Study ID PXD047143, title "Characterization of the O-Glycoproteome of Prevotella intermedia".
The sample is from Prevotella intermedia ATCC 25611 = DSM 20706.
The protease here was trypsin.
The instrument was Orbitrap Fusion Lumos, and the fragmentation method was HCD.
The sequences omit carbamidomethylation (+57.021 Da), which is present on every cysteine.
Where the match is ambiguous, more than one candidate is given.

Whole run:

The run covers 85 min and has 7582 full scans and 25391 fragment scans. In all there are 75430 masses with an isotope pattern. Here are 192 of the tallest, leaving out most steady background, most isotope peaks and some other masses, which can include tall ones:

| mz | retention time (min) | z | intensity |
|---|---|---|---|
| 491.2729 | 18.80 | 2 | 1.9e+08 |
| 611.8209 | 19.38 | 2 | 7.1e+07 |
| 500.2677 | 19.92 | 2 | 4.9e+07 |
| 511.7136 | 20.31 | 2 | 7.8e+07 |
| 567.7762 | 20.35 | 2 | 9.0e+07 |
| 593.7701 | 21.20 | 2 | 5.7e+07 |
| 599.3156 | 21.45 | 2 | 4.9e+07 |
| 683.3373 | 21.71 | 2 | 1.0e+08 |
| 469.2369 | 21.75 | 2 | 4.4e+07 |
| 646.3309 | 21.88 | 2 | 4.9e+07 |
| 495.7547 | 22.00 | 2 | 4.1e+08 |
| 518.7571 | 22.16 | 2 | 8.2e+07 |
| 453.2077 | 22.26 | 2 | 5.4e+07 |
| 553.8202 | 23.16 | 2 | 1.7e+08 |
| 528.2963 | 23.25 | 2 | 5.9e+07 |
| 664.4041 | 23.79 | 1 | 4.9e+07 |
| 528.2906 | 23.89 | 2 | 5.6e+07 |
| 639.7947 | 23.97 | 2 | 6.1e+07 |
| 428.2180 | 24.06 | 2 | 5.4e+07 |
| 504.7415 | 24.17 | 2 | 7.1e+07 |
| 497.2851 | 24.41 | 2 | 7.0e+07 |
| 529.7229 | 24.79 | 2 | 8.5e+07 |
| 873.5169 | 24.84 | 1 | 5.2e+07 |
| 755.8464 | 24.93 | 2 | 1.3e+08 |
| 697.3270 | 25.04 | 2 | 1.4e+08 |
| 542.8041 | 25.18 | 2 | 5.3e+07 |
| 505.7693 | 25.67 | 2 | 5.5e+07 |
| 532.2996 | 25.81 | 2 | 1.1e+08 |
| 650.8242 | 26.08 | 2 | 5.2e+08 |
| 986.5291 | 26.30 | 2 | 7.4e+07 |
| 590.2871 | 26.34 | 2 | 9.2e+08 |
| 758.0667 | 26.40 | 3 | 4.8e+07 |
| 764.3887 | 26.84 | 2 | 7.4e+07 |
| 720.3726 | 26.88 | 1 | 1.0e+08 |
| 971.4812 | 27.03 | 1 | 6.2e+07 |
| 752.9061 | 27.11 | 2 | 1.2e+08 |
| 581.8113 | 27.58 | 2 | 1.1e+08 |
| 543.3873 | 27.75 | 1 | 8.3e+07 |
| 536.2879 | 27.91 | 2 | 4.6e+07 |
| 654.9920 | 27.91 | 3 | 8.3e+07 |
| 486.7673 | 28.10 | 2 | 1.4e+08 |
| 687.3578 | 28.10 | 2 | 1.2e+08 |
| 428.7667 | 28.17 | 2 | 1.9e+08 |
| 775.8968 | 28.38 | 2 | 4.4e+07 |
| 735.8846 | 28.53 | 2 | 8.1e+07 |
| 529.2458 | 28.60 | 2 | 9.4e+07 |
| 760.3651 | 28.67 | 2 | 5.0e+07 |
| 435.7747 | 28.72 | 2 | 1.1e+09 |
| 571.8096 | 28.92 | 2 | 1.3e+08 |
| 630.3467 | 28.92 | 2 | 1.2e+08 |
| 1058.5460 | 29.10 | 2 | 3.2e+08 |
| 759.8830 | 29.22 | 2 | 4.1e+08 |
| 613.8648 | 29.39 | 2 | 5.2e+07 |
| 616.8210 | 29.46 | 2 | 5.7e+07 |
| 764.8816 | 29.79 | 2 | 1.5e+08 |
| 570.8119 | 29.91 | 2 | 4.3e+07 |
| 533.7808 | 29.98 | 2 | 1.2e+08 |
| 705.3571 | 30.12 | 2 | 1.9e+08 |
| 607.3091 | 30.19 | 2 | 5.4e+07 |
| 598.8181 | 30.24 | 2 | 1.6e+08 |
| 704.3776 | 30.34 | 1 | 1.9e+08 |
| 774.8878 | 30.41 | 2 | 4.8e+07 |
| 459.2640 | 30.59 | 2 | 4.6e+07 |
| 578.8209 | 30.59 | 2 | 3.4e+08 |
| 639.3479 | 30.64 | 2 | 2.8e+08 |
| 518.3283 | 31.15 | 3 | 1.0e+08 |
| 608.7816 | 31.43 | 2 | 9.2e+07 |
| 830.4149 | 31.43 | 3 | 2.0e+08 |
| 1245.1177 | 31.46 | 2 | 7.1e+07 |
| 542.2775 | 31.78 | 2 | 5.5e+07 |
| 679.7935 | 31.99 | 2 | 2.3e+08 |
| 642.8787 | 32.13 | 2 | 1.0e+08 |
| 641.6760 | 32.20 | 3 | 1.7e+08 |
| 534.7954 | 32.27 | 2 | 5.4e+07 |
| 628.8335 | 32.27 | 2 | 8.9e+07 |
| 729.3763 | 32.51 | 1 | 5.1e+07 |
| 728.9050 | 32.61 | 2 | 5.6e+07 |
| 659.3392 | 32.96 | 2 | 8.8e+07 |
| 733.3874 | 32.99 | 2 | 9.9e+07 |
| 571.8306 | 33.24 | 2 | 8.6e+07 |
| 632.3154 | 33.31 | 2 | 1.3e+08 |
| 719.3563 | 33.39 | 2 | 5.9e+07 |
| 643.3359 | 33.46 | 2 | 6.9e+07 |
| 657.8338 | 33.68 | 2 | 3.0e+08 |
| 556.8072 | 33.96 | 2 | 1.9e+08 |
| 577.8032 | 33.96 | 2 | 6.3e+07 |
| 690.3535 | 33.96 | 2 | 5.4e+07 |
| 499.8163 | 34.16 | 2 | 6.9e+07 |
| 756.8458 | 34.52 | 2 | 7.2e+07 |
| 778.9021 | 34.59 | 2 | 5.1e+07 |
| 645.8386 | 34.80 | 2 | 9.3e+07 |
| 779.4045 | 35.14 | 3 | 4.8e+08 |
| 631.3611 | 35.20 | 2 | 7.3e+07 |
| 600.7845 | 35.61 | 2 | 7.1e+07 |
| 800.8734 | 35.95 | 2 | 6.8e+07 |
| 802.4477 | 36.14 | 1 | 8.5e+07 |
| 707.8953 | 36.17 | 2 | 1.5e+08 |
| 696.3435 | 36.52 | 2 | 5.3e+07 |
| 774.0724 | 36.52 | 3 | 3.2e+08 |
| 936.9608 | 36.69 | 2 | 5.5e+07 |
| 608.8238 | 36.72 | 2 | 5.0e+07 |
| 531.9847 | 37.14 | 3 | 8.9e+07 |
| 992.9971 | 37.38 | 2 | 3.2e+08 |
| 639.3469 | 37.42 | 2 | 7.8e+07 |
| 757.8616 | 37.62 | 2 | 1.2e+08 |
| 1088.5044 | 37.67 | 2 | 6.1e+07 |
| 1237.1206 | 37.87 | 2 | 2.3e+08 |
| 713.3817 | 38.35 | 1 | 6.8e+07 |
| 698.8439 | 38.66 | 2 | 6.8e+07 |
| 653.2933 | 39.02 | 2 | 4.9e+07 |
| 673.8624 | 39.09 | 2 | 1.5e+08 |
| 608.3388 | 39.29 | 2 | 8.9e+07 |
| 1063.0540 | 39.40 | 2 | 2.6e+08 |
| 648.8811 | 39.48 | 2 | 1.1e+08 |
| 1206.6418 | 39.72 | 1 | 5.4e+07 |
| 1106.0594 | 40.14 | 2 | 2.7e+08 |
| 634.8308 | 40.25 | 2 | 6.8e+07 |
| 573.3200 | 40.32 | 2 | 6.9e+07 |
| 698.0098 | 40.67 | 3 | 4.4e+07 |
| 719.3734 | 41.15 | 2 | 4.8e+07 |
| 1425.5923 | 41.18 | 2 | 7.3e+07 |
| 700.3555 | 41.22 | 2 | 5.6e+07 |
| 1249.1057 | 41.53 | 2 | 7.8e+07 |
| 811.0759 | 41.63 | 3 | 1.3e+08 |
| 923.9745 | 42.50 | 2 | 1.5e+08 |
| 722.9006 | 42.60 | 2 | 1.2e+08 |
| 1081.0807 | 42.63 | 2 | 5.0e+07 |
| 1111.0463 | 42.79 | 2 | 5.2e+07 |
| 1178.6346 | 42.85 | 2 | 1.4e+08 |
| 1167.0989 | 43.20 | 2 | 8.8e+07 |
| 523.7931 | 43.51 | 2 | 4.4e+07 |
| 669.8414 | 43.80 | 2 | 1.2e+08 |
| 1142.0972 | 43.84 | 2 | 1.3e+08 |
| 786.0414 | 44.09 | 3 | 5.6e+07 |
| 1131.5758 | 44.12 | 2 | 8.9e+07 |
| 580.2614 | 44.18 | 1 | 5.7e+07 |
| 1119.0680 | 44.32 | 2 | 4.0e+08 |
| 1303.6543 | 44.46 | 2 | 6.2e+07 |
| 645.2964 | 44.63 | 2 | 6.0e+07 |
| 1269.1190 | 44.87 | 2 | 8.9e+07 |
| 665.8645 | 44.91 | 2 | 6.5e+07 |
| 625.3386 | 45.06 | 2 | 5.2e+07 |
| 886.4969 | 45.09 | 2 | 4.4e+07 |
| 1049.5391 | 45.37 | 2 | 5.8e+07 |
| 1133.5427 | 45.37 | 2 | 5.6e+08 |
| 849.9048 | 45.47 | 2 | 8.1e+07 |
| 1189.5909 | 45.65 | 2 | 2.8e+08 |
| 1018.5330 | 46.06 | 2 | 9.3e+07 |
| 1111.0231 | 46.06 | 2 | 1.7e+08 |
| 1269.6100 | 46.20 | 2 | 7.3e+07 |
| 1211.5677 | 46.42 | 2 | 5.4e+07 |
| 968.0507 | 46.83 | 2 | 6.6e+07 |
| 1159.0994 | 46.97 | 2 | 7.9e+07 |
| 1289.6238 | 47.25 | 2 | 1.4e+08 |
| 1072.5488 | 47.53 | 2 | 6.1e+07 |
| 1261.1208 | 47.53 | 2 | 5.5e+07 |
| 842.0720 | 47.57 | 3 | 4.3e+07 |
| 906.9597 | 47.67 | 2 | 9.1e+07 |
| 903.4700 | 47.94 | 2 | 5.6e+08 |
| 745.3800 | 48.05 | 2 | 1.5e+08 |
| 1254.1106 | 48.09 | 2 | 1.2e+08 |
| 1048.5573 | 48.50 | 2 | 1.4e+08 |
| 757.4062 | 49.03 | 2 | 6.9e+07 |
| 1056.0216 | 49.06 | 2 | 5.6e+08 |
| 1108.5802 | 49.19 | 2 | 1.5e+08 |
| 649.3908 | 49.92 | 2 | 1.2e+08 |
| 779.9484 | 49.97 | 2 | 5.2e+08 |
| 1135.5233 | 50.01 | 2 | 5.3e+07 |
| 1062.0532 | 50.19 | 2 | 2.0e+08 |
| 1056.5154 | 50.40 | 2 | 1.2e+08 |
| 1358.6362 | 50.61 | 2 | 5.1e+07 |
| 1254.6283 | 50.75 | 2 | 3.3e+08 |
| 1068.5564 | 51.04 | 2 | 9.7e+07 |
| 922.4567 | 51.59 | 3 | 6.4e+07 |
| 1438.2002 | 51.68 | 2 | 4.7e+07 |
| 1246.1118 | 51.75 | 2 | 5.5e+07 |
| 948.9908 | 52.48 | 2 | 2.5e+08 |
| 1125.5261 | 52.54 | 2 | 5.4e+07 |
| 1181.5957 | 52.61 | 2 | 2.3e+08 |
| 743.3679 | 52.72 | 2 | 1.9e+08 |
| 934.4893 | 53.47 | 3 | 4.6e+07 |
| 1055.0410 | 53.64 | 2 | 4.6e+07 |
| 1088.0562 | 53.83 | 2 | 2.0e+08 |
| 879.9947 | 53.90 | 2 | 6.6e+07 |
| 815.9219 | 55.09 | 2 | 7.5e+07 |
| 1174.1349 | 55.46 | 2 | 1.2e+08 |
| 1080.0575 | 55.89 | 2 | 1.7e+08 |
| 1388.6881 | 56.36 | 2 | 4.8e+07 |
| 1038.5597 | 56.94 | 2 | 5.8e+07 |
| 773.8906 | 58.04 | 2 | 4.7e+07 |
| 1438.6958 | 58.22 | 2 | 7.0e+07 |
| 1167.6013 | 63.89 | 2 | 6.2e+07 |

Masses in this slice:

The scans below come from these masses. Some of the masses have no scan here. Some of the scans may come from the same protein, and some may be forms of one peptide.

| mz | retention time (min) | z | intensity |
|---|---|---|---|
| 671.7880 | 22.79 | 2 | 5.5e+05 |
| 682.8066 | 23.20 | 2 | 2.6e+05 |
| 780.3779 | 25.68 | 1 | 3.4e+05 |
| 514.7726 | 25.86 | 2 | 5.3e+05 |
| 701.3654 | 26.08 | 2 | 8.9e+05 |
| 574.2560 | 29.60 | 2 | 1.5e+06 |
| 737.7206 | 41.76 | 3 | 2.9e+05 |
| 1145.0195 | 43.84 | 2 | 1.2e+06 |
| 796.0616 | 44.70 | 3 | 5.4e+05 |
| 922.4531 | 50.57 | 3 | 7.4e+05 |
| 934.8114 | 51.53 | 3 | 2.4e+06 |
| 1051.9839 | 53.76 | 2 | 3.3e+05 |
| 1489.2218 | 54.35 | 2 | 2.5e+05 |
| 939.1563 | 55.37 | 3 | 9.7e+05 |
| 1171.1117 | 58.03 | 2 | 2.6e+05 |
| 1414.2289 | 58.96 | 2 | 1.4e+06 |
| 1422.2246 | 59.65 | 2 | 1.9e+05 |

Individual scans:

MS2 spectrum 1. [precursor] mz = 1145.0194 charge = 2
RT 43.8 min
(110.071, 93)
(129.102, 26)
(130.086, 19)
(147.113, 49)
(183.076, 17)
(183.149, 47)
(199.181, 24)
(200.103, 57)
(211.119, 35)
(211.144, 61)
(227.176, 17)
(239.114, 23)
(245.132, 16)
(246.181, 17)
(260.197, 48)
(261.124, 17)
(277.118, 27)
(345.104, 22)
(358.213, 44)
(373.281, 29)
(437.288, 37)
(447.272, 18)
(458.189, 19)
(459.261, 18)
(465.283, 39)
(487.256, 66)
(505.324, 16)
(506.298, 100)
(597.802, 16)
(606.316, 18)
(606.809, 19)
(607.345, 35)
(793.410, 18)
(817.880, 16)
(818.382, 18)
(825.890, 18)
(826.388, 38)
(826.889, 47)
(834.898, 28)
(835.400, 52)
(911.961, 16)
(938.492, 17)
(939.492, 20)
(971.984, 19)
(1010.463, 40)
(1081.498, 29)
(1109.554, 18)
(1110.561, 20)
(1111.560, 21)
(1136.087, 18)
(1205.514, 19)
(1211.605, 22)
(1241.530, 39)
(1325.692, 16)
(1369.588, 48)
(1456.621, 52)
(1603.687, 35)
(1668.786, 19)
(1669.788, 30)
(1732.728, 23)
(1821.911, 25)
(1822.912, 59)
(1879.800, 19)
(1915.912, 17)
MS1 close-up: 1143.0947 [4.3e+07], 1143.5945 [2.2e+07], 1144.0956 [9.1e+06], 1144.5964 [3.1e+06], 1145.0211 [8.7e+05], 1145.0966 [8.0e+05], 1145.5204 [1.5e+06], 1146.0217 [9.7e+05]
Peaks accounted for: 147.11 = y1, 246.18 = y2, 506.30 = y4, 607.35 = y5, 793.41 = y7, 1010.46 = y9, 1081.50 = y10, 1241.53 = y11, 1369.59 = y13, 1456.62 = y14, 1603.69 = y15, 1732.73 = y16, 1879.80 = y17, 200.10 = b2, 129.10 = y1-H2O, 130.09 = y1-NH3, 183.08 = b2-NH3, 358.21 = int(PLF), 487.26 = int(PLFE)
Rank 1: AQPLFEFSGACAGCGETPYVK (prob. 99%)
From: Pyruvate:ferredoxin (Flavodoxin) oxidoreductase (nifJ, A0A2D3L4L9)

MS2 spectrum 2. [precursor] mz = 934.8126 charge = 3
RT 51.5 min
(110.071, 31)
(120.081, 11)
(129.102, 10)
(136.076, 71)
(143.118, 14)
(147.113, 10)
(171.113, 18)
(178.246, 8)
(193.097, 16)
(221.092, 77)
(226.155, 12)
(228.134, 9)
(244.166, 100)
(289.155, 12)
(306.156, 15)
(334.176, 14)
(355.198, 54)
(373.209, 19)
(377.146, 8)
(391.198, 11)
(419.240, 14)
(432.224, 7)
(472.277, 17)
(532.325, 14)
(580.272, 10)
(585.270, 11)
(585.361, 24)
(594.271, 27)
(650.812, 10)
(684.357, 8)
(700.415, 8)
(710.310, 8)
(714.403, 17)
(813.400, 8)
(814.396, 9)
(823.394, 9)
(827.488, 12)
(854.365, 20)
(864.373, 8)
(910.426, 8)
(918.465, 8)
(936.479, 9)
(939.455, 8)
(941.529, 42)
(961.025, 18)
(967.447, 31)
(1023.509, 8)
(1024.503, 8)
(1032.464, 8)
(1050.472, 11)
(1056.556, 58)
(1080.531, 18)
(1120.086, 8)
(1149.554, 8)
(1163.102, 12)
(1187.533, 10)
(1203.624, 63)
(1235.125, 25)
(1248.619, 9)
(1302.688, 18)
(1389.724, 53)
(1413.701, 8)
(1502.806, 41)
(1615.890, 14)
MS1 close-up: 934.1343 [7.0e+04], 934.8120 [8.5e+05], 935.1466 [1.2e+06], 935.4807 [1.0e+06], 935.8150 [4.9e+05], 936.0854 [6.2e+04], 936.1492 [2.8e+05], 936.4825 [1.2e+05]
Peaks accounted for: 147.11 = y1, 244.17 = y2, 373.21 = y3, 472.28 = y4, 585.36 = y5, 714.40 = y6, 827.49 = y7, 941.53 = y8, 1056.56 = y9, 1203.62 = y10, 1302.69 = y11, 1389.72 = y12, 1502.81 = y13, 1615.89 = y14, 961.03 = y17 2+, 1163.10 = y21 2+, 1235.13 = y23 2+, 221.09 = b2, 334.18 = b3, 391.20 = b4, 1050.47 = b11, 1187.53 = b12, 594.27 = b12 2+, 650.81 = b13 2+, 1413.70 = b14, 129.10 = y1-H2O, 226.16 = y2-H2O, 355.20 = y3-H2O, 864.37 = b9-H2O, 1032.46 = b11-H2O, 585.27 = b12-H2O 2+, 193.10 = a2, 143.12 = int(GL-CO), 171.11 = int(GL), 228.13 = int(NL), 306.16 = int(PAH), 377.15 = int(FN[+0.9840]N), 419.24 = int(PAHI), 532.33 = int(PAHII), 110.07 = imm(H), 120.08 = imm(F), 136.08 = imm(Y)
Rank 1: YGLGSSDTTPAHIISVFN[+0.9840]NLELVEPK (prob. 95%)
From: Pyruvate:ferredoxin (Flavodoxin) oxidoreductase (nifJ, A0A2D3L4L9)

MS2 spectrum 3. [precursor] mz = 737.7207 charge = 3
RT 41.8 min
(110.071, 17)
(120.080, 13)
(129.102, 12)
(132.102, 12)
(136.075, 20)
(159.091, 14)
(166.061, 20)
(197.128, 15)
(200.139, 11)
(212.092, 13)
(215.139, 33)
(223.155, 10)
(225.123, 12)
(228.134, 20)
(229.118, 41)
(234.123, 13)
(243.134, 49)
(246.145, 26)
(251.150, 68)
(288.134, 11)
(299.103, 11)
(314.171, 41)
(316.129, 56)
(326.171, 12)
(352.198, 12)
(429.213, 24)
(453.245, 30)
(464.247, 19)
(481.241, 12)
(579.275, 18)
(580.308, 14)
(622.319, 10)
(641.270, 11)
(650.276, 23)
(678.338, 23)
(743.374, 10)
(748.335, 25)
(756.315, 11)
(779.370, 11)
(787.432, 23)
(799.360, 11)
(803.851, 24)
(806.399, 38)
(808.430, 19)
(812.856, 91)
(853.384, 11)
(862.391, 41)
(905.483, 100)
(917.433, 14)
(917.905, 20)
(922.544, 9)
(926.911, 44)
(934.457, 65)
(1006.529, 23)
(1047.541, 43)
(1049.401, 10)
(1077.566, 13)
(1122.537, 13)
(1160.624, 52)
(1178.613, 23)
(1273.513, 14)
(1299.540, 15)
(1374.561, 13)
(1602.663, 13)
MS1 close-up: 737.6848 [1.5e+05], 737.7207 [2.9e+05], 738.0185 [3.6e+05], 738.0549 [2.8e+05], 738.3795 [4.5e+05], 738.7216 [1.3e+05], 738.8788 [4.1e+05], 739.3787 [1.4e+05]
Peaks accounted for: 808.43 = y7, 905.48 = y8, 453.25 = y8 2+, 1006.53 = y9, 1077.57 = y10, 1178.61 = y11, 243.13 = b2, 314.17 = b3, 129.10 = y1-H2O, 580.31 = y5-NH3, 225.12 = b2-H2O, 215.14 = a2, 622.32 = int(PPNAEI), 110.07 = imm(H), 136.08 = imm(Y)
Rank 1: IEAIYLCGITATPPNAEIHK (prob. 90%)
From: RNA methyltransferase (CTI18_03130, A0A2G8IA60)
Further peaks fit a co-eluting peptide: WELLQQVDTSTR [z=2] - 316.13 = b2, 429.21 = b3, 464.25 = y4, 579.28 = y5, 678.34 = y6, 806.40 = y7, 934.46 = y8, 1047.54 = y9, 1160.62 = y10

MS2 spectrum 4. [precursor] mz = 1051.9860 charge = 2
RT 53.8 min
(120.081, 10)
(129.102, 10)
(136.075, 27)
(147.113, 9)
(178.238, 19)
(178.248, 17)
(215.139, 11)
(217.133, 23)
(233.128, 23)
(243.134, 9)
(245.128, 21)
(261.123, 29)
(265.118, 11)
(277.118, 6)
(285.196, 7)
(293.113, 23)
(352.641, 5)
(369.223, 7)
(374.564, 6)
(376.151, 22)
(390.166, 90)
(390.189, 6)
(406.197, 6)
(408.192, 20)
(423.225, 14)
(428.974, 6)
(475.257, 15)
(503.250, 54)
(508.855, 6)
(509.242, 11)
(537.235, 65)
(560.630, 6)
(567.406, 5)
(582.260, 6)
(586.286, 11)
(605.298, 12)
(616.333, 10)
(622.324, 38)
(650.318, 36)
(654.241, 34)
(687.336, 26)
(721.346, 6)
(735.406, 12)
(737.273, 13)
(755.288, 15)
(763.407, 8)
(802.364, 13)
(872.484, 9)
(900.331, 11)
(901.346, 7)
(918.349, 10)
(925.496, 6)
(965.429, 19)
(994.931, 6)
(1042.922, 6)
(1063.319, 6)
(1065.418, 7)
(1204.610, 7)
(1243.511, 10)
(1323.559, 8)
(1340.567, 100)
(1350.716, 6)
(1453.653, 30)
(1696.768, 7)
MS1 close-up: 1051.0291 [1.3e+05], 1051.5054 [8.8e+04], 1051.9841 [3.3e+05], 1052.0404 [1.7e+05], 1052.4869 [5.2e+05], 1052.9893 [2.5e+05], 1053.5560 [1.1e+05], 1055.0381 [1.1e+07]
Peaks accounted for: 147.11 = y1, 423.23 = y3, 586.29 = y4, 687.34 = y5, 802.36 = y6, 965.43 = y7, 1243.51 = y9, 1340.57 = y10, 1453.65 = y11, 245.13 = b2, 408.19 = b3, 537.24 = b4, 650.32 = b5, 763.41 = b6, 129.10 = y1-H2O, 406.20 = y3-NH3, 217.13 = a2, 509.24 = a4, 622.32 = a5, 735.41 = a6, 215.14 = int(EI-CO), 233.13 = int(PY-CO), 243.13 = int(EI), 261.12 = int(PY), 265.12 = int(TY), 277.12 = int(FE), 293.11 = int(YE), 376.15 = int(PYD), 390.17 = int(PYE), 503.25 = int(PYEI), 616.33 = int(PYEII), 654.24 = int(PYDYD), 755.29 = int(PYDYDT), 120.08 = imm(F), 136.08 = imm(Y)
Rank 1: FPYEIIPYDYDTYFEK (prob. 99%)
From: Patatin family protein (CTM50_04865, A0A2D3NAM9)

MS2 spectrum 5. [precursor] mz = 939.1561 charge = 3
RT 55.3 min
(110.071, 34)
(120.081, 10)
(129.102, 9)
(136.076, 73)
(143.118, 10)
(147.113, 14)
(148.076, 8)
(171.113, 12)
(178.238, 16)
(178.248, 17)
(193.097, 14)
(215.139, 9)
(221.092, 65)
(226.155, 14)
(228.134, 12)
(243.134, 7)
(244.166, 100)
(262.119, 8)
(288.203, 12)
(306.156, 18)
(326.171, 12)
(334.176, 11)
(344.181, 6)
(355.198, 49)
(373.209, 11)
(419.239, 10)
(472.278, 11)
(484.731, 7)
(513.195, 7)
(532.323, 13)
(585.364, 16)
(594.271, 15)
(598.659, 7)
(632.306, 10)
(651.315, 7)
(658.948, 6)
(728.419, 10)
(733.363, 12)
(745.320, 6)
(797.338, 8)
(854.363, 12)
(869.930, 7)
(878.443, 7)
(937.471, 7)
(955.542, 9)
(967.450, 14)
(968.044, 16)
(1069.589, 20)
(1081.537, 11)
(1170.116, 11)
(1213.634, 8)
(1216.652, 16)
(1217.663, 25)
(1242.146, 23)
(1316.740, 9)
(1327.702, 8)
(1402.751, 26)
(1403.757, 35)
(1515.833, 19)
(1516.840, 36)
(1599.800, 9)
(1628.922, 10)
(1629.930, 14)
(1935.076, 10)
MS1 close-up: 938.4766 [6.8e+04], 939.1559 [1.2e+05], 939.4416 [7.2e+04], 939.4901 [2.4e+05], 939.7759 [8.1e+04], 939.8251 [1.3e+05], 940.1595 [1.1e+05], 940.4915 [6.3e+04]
Relative to scan 2, this peptide measures about 13.03 Da heavier. Recurring here: that scan's b2, b3, b12 2+, y1, y2, y3, y4 and y5. Moved by the same mass: scan 2's y9 to 1069.59, y10 to 1216.65, y12 to 1402.75, y13 to 1515.83, y14 to 1628.92.
Peaks accounted for: 147.11 = y1, 244.17 = y2, 373.21 = y3, 472.28 = y4, 585.36 = y5, 728.42 = y6, 955.54 = y8, 1069.59 = y9, 1216.65 = y10, 1402.75 = y12, 1515.83 = y13, 1628.92 = y14, 221.09 = b2, 334.18 = b3, 594.27 = b12 2+, 1599.80 = b16, 129.10 = y1-H2O, 226.16 = y2-H2O, 355.20 = y3-H2O, 193.10 = a2, 143.12 = int(GL-CO), 171.11 = int(GL), 228.13 = int(NL), 262.12 = int(FN), 306.16 = int(PAH), 326.17 = int(VEP), 419.24 = int(PAHI), 532.32 = int(PAHII), 110.07 = imm(H), 120.08 = imm(F), 136.08 = imm(Y), 1403.76 = y12 13C, 1629.93 = y14 13C
Rank 1: YGLGSSDTTPAHIISVFNNLE[+14.0157]LVEPK (prob. 90%)
From: Pyruvate:ferredoxin (Flavodoxin) oxidoreductase (nifJ, A0A2D3L4L9)

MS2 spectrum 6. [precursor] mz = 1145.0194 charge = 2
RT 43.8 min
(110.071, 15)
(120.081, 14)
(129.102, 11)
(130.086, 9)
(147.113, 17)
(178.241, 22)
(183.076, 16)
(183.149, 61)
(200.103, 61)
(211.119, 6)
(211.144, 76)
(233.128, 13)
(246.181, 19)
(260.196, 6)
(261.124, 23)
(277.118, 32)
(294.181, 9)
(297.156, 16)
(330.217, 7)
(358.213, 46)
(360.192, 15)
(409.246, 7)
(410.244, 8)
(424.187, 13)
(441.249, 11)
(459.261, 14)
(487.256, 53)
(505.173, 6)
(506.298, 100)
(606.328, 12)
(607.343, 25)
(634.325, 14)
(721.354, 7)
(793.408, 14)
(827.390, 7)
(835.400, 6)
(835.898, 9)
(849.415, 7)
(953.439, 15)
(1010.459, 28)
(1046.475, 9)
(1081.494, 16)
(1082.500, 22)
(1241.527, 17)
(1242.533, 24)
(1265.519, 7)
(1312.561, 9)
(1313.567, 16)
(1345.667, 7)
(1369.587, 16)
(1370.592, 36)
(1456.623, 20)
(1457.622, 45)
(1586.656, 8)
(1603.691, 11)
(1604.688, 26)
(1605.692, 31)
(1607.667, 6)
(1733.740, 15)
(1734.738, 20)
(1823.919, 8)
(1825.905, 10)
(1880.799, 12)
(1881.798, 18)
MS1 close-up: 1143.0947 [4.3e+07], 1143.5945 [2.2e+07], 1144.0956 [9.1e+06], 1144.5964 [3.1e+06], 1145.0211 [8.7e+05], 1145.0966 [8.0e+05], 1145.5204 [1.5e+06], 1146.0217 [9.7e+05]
The same precursor as scan 1 and at about the same time. Recurring here: scan 1's y5, y7, y9, y10, y11, y13, y14 and y15.
Peaks accounted for: 147.11 = y1, 246.18 = y2, 409.25 = y3, 506.30 = y4, 607.34 = y5, 793.41 = y7, 953.44 = y8, 1010.46 = y9, 1081.49 = y10, 1241.53 = y11, 1312.56 = y12, 1369.59 = y13, 1456.62 = y14, 1603.69 = y15, 200.10 = b2, 297.16 = b3, 410.24 = b4, 1880.80 = b18, 129.10 = y1-H2O, 130.09 = y1-NH3, 1586.66 = y15-NH3, 183.08 = b2-NH3, 358.21 = int(PLF), 360.19 = int(PYV), 424.19 = int(FEF), 487.26 = int(PLFE), 634.33 = int(PLFEF), 721.35 = int(PLFEFS), 120.08 = imm(F), 1242.53 = y11 13C, 1881.80 = b18 13C
Rank 1: AQPLFEFSGACAGCGETPYVK (prob. 99%)
From: Pyruvate:ferredoxin (Flavodoxin) oxidoreductase (nifJ, A0A2D3L4L9)

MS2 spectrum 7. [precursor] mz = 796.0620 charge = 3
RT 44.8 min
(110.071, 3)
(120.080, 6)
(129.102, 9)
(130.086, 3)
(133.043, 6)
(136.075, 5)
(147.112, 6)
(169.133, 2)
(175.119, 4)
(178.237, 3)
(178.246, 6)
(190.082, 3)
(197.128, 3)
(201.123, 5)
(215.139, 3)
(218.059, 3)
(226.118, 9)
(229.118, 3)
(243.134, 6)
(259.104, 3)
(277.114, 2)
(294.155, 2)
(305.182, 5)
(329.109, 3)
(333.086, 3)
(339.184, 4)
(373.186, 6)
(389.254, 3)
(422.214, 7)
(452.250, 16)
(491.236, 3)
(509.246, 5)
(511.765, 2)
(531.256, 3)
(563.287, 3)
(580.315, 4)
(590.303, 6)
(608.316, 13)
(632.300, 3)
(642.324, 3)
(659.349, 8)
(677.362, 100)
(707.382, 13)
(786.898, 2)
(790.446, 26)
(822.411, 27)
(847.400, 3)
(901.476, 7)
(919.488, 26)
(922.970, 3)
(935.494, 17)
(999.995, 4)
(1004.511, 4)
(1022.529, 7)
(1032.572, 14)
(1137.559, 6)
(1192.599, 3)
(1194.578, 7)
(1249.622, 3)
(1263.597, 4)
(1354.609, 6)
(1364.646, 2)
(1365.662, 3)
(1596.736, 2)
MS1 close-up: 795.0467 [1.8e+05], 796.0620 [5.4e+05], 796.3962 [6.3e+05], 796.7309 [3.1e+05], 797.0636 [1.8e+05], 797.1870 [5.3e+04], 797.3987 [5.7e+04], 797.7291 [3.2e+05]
Peaks accounted for: 147.11 = y1, 305.18 = y3, 452.25 = y4, 580.32 = y5, 677.36 = y6, 339.18 = y6 2+, 790.45 = y7, 919.49 = y8, 1032.57 = y9, 1192.60 = y10, 1249.62 = y11, 1364.65 = y12, 294.16 = b3, 422.21 = b4, 509.25 = b5, 608.32 = b6, 707.38 = b7, 822.41 = b8, 935.49 = b9, 1022.53 = b10, 511.77 = b10 2+, 1137.56 = b11, 1194.58 = b12, 1354.61 = b13, 1596.74 = b15, 130.09 = y1-NH3, 563.29 = y5-NH3, 659.35 = y6-H2O, 901.48 = y8-H2O, 491.24 = b5-H2O, 590.30 = b6-H2O, 1004.51 = b10-H2O, 129.10 = a2, 201.12 = int(LS), 215.14 = int(LE-CO), 218.06 = int(GC), 226.12 = int(PQ), 229.12 = int(DL), 243.13 = int(LE), 333.09 = int(DGC), 373.19 = int(PQF), 531.26 = int(PQFGT), 110.07 = imm(H), 120.08 = imm(F), 133.04 = imm(C(cam))
Rank 1: GVHQSVVDLSDGCLEIPQFGTK (prob. 99%)
From: RNA methyltransferase (CTI18_03130, A0A2G8IA60)

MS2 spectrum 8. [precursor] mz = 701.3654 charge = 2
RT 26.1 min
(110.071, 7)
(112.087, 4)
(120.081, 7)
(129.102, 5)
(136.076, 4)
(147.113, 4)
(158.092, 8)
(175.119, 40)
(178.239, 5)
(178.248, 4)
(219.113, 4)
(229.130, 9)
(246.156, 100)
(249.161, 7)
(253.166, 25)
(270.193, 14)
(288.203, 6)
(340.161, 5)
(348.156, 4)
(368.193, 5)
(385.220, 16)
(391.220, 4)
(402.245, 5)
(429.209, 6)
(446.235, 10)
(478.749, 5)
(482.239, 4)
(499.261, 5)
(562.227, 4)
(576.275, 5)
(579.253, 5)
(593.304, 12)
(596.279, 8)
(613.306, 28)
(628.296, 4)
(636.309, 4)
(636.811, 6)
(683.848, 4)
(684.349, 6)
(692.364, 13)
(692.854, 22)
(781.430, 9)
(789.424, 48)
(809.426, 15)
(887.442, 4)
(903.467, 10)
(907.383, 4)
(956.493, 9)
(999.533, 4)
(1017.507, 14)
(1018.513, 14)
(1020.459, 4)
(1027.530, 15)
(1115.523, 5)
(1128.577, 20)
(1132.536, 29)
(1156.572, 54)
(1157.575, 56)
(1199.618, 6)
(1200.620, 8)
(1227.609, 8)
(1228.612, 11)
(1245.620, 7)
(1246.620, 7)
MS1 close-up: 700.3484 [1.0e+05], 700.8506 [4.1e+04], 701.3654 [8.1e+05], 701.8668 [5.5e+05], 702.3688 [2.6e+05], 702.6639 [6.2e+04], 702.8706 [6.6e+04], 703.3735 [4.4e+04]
Peaks accounted for: 175.12 = y1, 246.16 = y2, 446.24 = y4, 593.30 = y5, 789.42 = y7, 903.47 = y8, 1017.51 = y9, 1132.54 = y10, 270.19 = b2, 385.22 = b3, 499.26 = b4, 613.31 = b5, 809.43 = b7, 956.49 = b8, 478.75 = b8 2+, 1027.53 = b9, 1156.57 = b10, 1227.61 = b11, 158.09 = y1-NH3, 229.13 = y2-NH3, 429.21 = y4-NH3, 576.28 = y5-NH3, 636.31 = y11-NH3 2+, 253.17 = b2-NH3, 368.19 = b3-NH3, 482.24 = b4-NH3, 596.28 = b5-NH3, 781.43 = a7, 999.53 = a9, 1128.58 = a10, 1199.62 = a11, 692.85 = p-NH3 2+, 219.11 = int(FA), 348.16 = int(FAE), 112.09 = imm(R-NH3), 120.08 = imm(F), 636.81 = y11-NH3 2+ 13C, 1018.51 = y9 13C, 1157.58 = b10 13C, 1200.62 = a11 13C, 1228.61 = b11 13C
Rank 1: LRDNNPVFAEAR (prob. 99%)
From: Glutaredoxin-related protein (CTM46_07815, A0A2D3M7A7)

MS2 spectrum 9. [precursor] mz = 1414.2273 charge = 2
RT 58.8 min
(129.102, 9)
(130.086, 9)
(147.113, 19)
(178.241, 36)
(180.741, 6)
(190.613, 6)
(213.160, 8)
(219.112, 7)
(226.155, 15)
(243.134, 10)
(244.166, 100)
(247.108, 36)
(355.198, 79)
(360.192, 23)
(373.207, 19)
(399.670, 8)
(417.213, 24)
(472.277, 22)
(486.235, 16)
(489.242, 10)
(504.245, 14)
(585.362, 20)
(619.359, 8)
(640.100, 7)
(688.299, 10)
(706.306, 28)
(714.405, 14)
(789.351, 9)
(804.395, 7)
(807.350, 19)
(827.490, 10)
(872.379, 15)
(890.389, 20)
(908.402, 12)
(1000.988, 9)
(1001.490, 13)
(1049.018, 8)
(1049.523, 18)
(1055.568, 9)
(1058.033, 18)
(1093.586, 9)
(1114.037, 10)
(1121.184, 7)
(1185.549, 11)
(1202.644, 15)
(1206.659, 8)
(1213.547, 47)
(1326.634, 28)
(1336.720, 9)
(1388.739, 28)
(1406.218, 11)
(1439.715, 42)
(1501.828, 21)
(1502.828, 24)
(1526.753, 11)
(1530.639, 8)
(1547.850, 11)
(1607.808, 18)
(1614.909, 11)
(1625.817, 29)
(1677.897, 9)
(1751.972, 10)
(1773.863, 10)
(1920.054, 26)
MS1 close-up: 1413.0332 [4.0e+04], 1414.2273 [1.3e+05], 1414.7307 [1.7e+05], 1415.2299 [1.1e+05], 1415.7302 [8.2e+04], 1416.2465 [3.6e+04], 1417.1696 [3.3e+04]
Relative to scan 5, this peptide measures about 11.99 Da heavier. Shared peaks include scan 5's y1, y2, y3, y4 and y5.
Peaks accounted for: 147.11 = y1, 244.17 = y2, 373.21 = y3, 472.28 = y4, 585.36 = y5, 714.41 = y6, 827.49 = y7, 1055.57 = y9, 1202.64 = y10, 1388.74 = y12, 1501.83 = y13, 1614.91 = y14, 1751.97 = y15, 1920.05 = y17, 247.11 = b2, 360.19 = b3, 417.21 = b4, 504.25 = b5, 706.31 = b7, 807.35 = b8, 908.40 = b9, 1213.55 = b12, 1326.63 = b13, 1439.72 = b14, 1526.75 = b15, 1625.82 = b16, 1000.99 = b19 2+, 129.10 = y1-H2O, 130.09 = y1-NH3, 226.16 = y2-H2O, 355.20 = y3-H2O, 486.24 = b5-H2O, 688.30 = b7-H2O, 890.39 = b9-H2O, 1607.81 = b16-H2O, 1049.02 = b20-NH3 2+, 219.11 = a2, 1185.55 = a12, 213.16 = int(LV), 243.13 = int(LE), 489.24 = int(FNNL), 619.36 = int(PAHIIS), 1001.49 = b19 2+ 13C, 1049.52 = b20-NH3 2+ 13C, 1502.83 = y13 13C
Rank 1: [+26.0157]-YGLGSSDTTPAHIISVFNNLELVEPK (prob. 90%)
From: Pyruvate:ferredoxin (Flavodoxin) oxidoreductase (nifJ, A0A2D3L4L9)

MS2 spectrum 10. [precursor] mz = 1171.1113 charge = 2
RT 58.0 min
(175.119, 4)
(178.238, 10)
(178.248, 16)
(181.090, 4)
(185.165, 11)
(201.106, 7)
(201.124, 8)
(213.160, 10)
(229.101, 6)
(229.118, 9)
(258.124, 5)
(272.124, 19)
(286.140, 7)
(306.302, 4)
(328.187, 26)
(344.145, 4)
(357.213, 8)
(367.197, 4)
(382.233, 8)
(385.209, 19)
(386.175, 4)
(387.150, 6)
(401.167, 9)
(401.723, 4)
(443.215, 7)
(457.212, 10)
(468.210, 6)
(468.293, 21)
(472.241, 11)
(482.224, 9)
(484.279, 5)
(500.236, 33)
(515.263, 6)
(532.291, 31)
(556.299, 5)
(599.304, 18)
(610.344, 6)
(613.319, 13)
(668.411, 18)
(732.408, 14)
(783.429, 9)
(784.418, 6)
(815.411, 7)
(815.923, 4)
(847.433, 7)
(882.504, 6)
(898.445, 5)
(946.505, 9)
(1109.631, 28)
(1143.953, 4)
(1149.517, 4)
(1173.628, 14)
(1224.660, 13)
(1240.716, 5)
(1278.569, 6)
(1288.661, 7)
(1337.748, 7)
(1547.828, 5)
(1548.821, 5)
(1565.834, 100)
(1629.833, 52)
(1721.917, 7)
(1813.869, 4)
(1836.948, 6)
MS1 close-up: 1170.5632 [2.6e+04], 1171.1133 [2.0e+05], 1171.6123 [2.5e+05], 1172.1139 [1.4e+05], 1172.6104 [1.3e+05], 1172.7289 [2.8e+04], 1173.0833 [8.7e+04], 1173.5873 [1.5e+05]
Peaks accounted for: 175.12 = y1, 532.29 = y4, 732.41 = y6, 847.43 = y7, 946.51 = y8, 1173.63 = y11, 1288.66 = y12, 1629.83 = y15, 213.16 = b2, 328.19 = b3, 556.30 = b5, 613.32 = b6, 468.29 = y4-CH4SO, 515.26 = y4-NH3, 668.41 = y6-CH4SO, 882.50 = y8-CH4SO, 1109.63 = y11-CH4SO, 1224.66 = y12-CH4SO, 1337.75 = y13-CH4SO, 1565.83 = y15-CH4SO, 1721.92 = y17-CH4SO, 1836.95 = y18-CH4SO, 185.17 = a2, 272.12 = int(DGV), 286.14 = int(IDG), 344.15 = int(DID), 385.21 = int(IDGV), 401.17 = int(DIDG), 443.22 = int(VDID), 457.21 = int(PMLD)
Rank 1: IVDIDGVPMLDGGIVDSIPLM[+15.9949]R (prob. 99%)
From: Patatin family protein (CTM50_04865, A0A2D3NAM9)

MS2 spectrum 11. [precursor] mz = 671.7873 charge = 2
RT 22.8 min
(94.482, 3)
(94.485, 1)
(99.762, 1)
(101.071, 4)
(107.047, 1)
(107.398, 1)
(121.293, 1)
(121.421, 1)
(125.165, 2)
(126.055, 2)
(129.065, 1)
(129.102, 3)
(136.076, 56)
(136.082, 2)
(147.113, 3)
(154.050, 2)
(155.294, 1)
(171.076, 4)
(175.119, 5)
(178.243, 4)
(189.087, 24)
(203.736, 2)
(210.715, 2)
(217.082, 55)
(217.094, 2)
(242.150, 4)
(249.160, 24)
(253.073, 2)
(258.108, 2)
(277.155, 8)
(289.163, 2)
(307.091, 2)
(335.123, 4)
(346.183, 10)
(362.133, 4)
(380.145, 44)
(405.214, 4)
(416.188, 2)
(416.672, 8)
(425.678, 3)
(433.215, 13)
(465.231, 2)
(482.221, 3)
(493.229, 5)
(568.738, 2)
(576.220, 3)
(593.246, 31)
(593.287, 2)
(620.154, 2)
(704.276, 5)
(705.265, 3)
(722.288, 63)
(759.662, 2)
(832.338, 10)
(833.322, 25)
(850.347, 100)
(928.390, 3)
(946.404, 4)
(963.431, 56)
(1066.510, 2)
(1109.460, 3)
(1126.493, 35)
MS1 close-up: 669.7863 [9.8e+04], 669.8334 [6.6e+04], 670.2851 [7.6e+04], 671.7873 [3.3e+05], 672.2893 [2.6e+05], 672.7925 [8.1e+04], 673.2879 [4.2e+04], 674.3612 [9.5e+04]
Peaks accounted for: 175.12 = y1, 289.16 = y2, 346.18 = y3, 433.22 = y4, 593.25 = y5, 722.29 = y6, 850.35 = y7, 425.68 = y7 2+, 963.43 = y8, 482.22 = y8 2+, 1126.49 = y9, 217.08 = b2, 380.15 = b3, 493.23 = b4, 416.19 = y4-NH3, 576.22 = y5-NH3, 704.28 = y6-H2O, 705.27 = y6-NH3, 832.34 = y7-H2O, 833.32 = y7-NH3, 416.67 = y7-H2O 2+, 946.40 = y8-NH3, 1109.46 = y9-NH3, 362.13 = b3-H2O, 189.09 = a2, 465.23 = a4, 242.15 = int(LQ), 249.16 = int(YL-CO), 258.11 = int(QE), 277.16 = int(YL), 405.21 = int(YLQ), 101.07 = imm(Q), 136.08 = imm(Y)
Rank 1: SEYLQECSGNR (prob. 99%)
From: Patatin family protein (CTM50_04865, A0A2D3NAM9)

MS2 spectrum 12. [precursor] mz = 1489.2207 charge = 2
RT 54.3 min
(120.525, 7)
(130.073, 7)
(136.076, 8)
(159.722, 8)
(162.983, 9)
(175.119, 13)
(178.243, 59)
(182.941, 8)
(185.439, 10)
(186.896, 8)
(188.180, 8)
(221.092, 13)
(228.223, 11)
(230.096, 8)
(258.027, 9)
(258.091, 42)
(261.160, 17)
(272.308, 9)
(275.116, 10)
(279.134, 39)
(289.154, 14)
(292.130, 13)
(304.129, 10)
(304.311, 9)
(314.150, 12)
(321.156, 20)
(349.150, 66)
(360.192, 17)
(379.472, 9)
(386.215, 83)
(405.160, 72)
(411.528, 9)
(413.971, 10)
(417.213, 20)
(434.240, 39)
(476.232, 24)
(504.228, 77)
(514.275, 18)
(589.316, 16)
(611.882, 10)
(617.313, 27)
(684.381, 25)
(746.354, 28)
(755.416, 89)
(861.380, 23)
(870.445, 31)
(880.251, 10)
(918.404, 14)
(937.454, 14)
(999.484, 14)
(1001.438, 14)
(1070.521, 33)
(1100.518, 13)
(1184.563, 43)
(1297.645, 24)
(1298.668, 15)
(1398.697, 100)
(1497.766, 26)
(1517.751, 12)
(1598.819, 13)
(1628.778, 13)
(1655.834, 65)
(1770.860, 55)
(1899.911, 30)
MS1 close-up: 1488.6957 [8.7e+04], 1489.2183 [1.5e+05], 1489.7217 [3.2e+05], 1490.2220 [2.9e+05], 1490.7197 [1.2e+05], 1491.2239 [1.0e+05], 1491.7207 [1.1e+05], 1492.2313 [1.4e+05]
Peaks accounted for: 175.12 = y1, 386.22 = y3, 514.28 = y4, 684.38 = y6, 755.42 = y7, 870.45 = y8, 999.48 = y9, 1070.52 = y10, 1184.56 = y11, 1297.65 = y12, 1398.70 = y13, 1497.77 = y14, 1598.82 = y15, 1655.83 = y16, 1770.86 = y17, 1899.91 = y18, 221.09 = b2, 292.13 = b3, 349.15 = b4, 321.16 = a4, 230.10 = int(PC-CO), 258.09 = int(PC), 405.16 = int(PCF), 504.23 = int(PCFV), 617.31 = int(PCFVL), 746.35 = int(PCFVLE), 136.08 = imm(Y)
Rank 1: GYAGIPCFVLEDGTVTLNAEDAGLQPNR (prob. 99%)
From: Glutaredoxin-related protein (CTM46_07815, A0A2D3M7A7)

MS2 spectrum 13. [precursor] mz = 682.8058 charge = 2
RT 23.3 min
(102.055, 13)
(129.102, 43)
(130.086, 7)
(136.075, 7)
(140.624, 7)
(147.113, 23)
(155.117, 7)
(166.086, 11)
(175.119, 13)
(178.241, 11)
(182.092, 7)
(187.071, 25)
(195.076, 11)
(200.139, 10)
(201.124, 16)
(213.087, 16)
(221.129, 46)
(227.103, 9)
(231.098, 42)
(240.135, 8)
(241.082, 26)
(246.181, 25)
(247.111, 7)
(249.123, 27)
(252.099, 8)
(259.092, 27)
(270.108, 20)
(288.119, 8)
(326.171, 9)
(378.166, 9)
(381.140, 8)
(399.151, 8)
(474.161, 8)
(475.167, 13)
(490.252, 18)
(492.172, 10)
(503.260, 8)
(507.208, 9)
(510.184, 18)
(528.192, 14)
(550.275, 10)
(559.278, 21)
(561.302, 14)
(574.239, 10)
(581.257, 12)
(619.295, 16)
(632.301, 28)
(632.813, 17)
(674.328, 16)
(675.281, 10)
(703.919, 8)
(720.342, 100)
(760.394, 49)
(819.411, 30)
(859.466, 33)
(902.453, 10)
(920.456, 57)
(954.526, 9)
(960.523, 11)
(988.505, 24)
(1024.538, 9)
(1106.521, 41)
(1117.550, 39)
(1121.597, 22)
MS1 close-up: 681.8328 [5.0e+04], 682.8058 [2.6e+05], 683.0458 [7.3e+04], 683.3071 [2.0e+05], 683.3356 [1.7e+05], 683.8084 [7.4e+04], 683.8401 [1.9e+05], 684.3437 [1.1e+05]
Peaks accounted for: 147.11 = y1, 246.18 = y2, 490.25 = y4, 619.30 = y5, 720.34 = y6, 819.41 = y7, 920.46 = y8, 1106.52 = y10, 259.09 = b2, 129.10 = y1-H2O, 130.09 = y1-NH3, 902.45 = y8-H2O, 241.08 = b2-H2O, 528.19 = b5-H2O, 102.06 = a1, 231.10 = a2, 288.12 = a3, 475.17 = int(TEED)
Rank 1: EEGETVTEEDVK (prob. 99%)
From: AAA family ATPase (CUB97_05110, A0A2M8M900)
Further peaks fit a co-eluting peptide: TFEEVKEEQAR [z=2] - 175.12 = y1, 249.12 = b2, 378.17 = b3, 503.26 = y4, 507.21 = b4, 632.30 = y5, 760.39 = y6, 859.47 = y7, 988.51 = y8, 1117.55 = y9

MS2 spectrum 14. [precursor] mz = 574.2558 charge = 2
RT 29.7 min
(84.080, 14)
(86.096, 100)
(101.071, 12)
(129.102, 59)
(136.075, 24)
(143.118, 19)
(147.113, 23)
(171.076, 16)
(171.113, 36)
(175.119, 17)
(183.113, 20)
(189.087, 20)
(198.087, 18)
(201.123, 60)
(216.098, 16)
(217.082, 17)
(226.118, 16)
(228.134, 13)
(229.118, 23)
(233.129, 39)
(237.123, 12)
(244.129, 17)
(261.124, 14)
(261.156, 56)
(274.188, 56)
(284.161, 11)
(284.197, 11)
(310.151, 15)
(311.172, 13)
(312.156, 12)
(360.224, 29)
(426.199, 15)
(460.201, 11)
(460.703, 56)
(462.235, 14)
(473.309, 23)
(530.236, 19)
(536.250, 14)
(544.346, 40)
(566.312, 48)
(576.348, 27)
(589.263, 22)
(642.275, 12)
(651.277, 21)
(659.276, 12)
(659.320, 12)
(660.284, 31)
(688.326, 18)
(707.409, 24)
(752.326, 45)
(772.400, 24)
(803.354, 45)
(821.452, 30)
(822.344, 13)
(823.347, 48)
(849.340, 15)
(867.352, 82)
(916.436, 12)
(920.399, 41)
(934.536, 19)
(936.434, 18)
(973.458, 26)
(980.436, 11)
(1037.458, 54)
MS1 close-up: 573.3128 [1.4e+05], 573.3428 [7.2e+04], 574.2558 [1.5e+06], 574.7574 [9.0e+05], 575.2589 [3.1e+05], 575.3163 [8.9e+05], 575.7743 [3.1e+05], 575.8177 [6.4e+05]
Peaks accounted for: 310.15 = y3, 530.24 = y5, 659.28 = y6, 822.34 = y7, 460.20 = y8 2+, 229.12 = b2, 201.12 = a2, 136.08 = imm(Y)
Rank 1: EVPYEGYGPH (prob. 80%)
From: Probable transcriptional regulatory protein CLI71_02675 (CLI71_02675, A0A0H5B4E8), if the peptide is right

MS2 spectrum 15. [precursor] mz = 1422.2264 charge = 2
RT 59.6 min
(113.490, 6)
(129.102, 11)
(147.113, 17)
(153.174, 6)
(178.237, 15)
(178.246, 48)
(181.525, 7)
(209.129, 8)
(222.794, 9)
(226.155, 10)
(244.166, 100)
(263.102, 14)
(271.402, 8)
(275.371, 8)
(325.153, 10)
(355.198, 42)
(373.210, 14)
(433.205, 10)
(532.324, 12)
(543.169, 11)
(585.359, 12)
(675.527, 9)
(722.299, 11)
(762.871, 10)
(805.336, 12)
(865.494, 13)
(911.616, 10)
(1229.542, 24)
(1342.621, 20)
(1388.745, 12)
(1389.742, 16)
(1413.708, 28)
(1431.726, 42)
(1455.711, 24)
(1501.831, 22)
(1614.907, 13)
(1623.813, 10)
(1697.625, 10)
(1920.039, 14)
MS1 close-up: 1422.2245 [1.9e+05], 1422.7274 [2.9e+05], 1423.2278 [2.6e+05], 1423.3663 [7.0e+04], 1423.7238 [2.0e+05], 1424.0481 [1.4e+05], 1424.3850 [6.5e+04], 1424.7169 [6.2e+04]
Peaks accounted for: 147.11 = y1, 244.17 = y2, 373.21 = y3, 585.36 = y5, 1388.75 = y12, 1501.83 = y13, 1614.91 = y14, 1920.04 = y17, 263.10 = b2, 433.21 = b4, 722.30 = b7, 1229.54 = b12, 1342.62 = b13, 1455.71 = b14, 129.10 = y1-H2O, 226.16 = y2-H2O, 355.20 = y3-H2O, 805.34 = b8-H2O, 762.87 = b15-H2O 2+, 1623.81 = b16-H2O, 1413.71 = p-NH3 2+, 532.32 = int(PAHII), 1389.74 = y12 13C
Rank 1: [+42.0106]-YGLGSSDTTPAHIISVFNNLELVEPK (prob. 40%)
From: Pyruvate:ferredoxin (Flavodoxin) oxidoreductase (nifJ, A0A2D3L4L9), if the peptide is right

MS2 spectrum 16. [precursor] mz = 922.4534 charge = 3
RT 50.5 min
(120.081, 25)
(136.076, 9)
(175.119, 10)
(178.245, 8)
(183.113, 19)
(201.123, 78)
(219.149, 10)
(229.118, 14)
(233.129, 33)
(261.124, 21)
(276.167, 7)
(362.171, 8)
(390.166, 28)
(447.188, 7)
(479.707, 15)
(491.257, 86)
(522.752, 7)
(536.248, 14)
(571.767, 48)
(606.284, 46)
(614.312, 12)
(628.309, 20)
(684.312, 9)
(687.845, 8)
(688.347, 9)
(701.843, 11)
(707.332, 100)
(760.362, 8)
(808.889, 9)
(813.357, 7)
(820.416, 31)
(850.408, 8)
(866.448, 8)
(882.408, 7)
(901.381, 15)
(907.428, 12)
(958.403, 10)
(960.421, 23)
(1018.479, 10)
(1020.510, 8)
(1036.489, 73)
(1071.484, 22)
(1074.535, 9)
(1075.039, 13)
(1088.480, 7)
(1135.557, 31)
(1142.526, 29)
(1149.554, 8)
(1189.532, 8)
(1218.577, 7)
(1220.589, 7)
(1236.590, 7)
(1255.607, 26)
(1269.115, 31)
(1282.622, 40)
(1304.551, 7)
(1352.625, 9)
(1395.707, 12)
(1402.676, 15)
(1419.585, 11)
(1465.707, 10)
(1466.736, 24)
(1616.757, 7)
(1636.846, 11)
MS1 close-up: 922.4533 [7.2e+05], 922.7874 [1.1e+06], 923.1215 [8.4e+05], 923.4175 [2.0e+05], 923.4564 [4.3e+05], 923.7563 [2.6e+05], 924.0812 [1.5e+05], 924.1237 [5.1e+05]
Peaks accounted for: 175.12 = y1, 276.17 = y2, 491.26 = y4, 606.28 = y5, 707.33 = y6, 820.42 = y7, 1036.49 = y9, 1135.56 = y10, 1282.62 = y11, 1395.71 = y12, 1466.74 = y13, 1636.85 = y15, 1074.54 = y20 2+, 1220.59 = y22 2+, 1269.12 = y23 2+, 229.12 = b2, 1018.48 = y9-H2O, 1352.63 = b13-H2O, 1465.71 = b14-H2O, 1236.59 = b23-H2O 2+, 201.12 = a2, 233.13 = int(PY-CO), 261.12 = int(PY), 362.17 = int(FVD), 390.17 = int(PYE), 447.19 = int(PYEG), 120.08 = imm(F), 136.08 = imm(Y), 1075.04 = y20 2+ 13C
Rank 1: EVPYEGYGPHGIAIFVDTLTDNTTR (prob. 99%)
From: Probable transcriptional regulatory protein CLI71_02675 (CLI71_02675, A0A0H5B4E8)

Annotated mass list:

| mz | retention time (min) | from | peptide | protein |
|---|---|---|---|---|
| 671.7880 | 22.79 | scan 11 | SEYLQECSGNR | Patatin family protein (A0A2D3NAM9) |
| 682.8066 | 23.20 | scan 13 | EEGETVTEEDVK | AAA family ATPase (A0A2M8M900) |
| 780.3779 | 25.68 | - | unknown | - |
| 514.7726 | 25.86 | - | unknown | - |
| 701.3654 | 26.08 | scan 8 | LRDNNPVFAEAR | Glutaredoxin-related protein (A0A2D3M7A7) |
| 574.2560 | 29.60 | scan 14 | EVPYEGYGPH (uncertain) | Probable transcriptional regulatory protein CLI71_02675 (A0A0H5B4E8), if the peptide is right |
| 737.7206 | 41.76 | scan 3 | IEAIYLCGITATPPNAEIHK | RNA methyltransferase (A0A2G8IA60) |
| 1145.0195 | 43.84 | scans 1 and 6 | AQPLFEFSGACAGCGETPYVK | nifJ |
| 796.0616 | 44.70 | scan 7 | GVHQSVVDLSDGCLEIPQFGTK | RNA methyltransferase (A0A2G8IA60) |
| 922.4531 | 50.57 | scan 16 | EVPYEGYGPHGIAIFVDTLTDNTTR | Probable transcriptional regulatory protein CLI71_02675 (A0A0H5B4E8) |
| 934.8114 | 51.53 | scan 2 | YGLGSSDTTPAHIISVFN[+0.9840]NLELVEPK | nifJ |
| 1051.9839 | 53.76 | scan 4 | FPYEIIPYDYDTYFEK | Patatin family protein (A0A2D3NAM9) |
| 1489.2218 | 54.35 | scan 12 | GYAGIPCFVLEDGTVTLNAEDAGLQPNR | Glutaredoxin-related protein (A0A2D3M7A7) |
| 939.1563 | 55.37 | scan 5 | YGLGSSDTTPAHIISVFNNLE[+14.0157]LVEPK | nifJ |
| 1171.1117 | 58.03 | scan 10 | IVDIDGVPMLDGGIVDSIPLM[+15.9949]R | Patatin family protein (A0A2D3NAM9) |
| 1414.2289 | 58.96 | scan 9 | [+26.0157]-YGLGSSDTTPAHIISVFNNLELVEPK | nifJ |
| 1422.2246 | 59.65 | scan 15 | [+42.0106]-YGLGSSDTTPAHIISVFNNLELVEPK (only a guess) | nifJ, if the peptide is right |

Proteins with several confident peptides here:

- Scans 1, 2, 5, 6 and 9: 2 peptides of Pyruvate:ferredoxin (Flavodoxin) oxidoreductase (nifJ, A0A2D3L4L9). These scans cover residues 364-389 and 808-828 of its 1188 residues. Scan 15 may belong here too.
- Scans 3 and 7: 2 peptides of RNA methyltransferase (CTI18_03130, A0A2G8IA60). These scans cover residues 50-69 and 142-163 of its 185 residues.
- Scans 4, 10 and 11: 3 peptides of Patatin family protein (CTM50_04865, A0A2D3NAM9). These scans cover residues 94-109, 128-138 and 157-178 of its 291 residues.
- Scans 8 and 12: 2 peptides of Glutaredoxin-related protein (CTM46_07815, A0A2D3M7A7). These scans cover residues 44-55 and 58-85 of its 98 residues.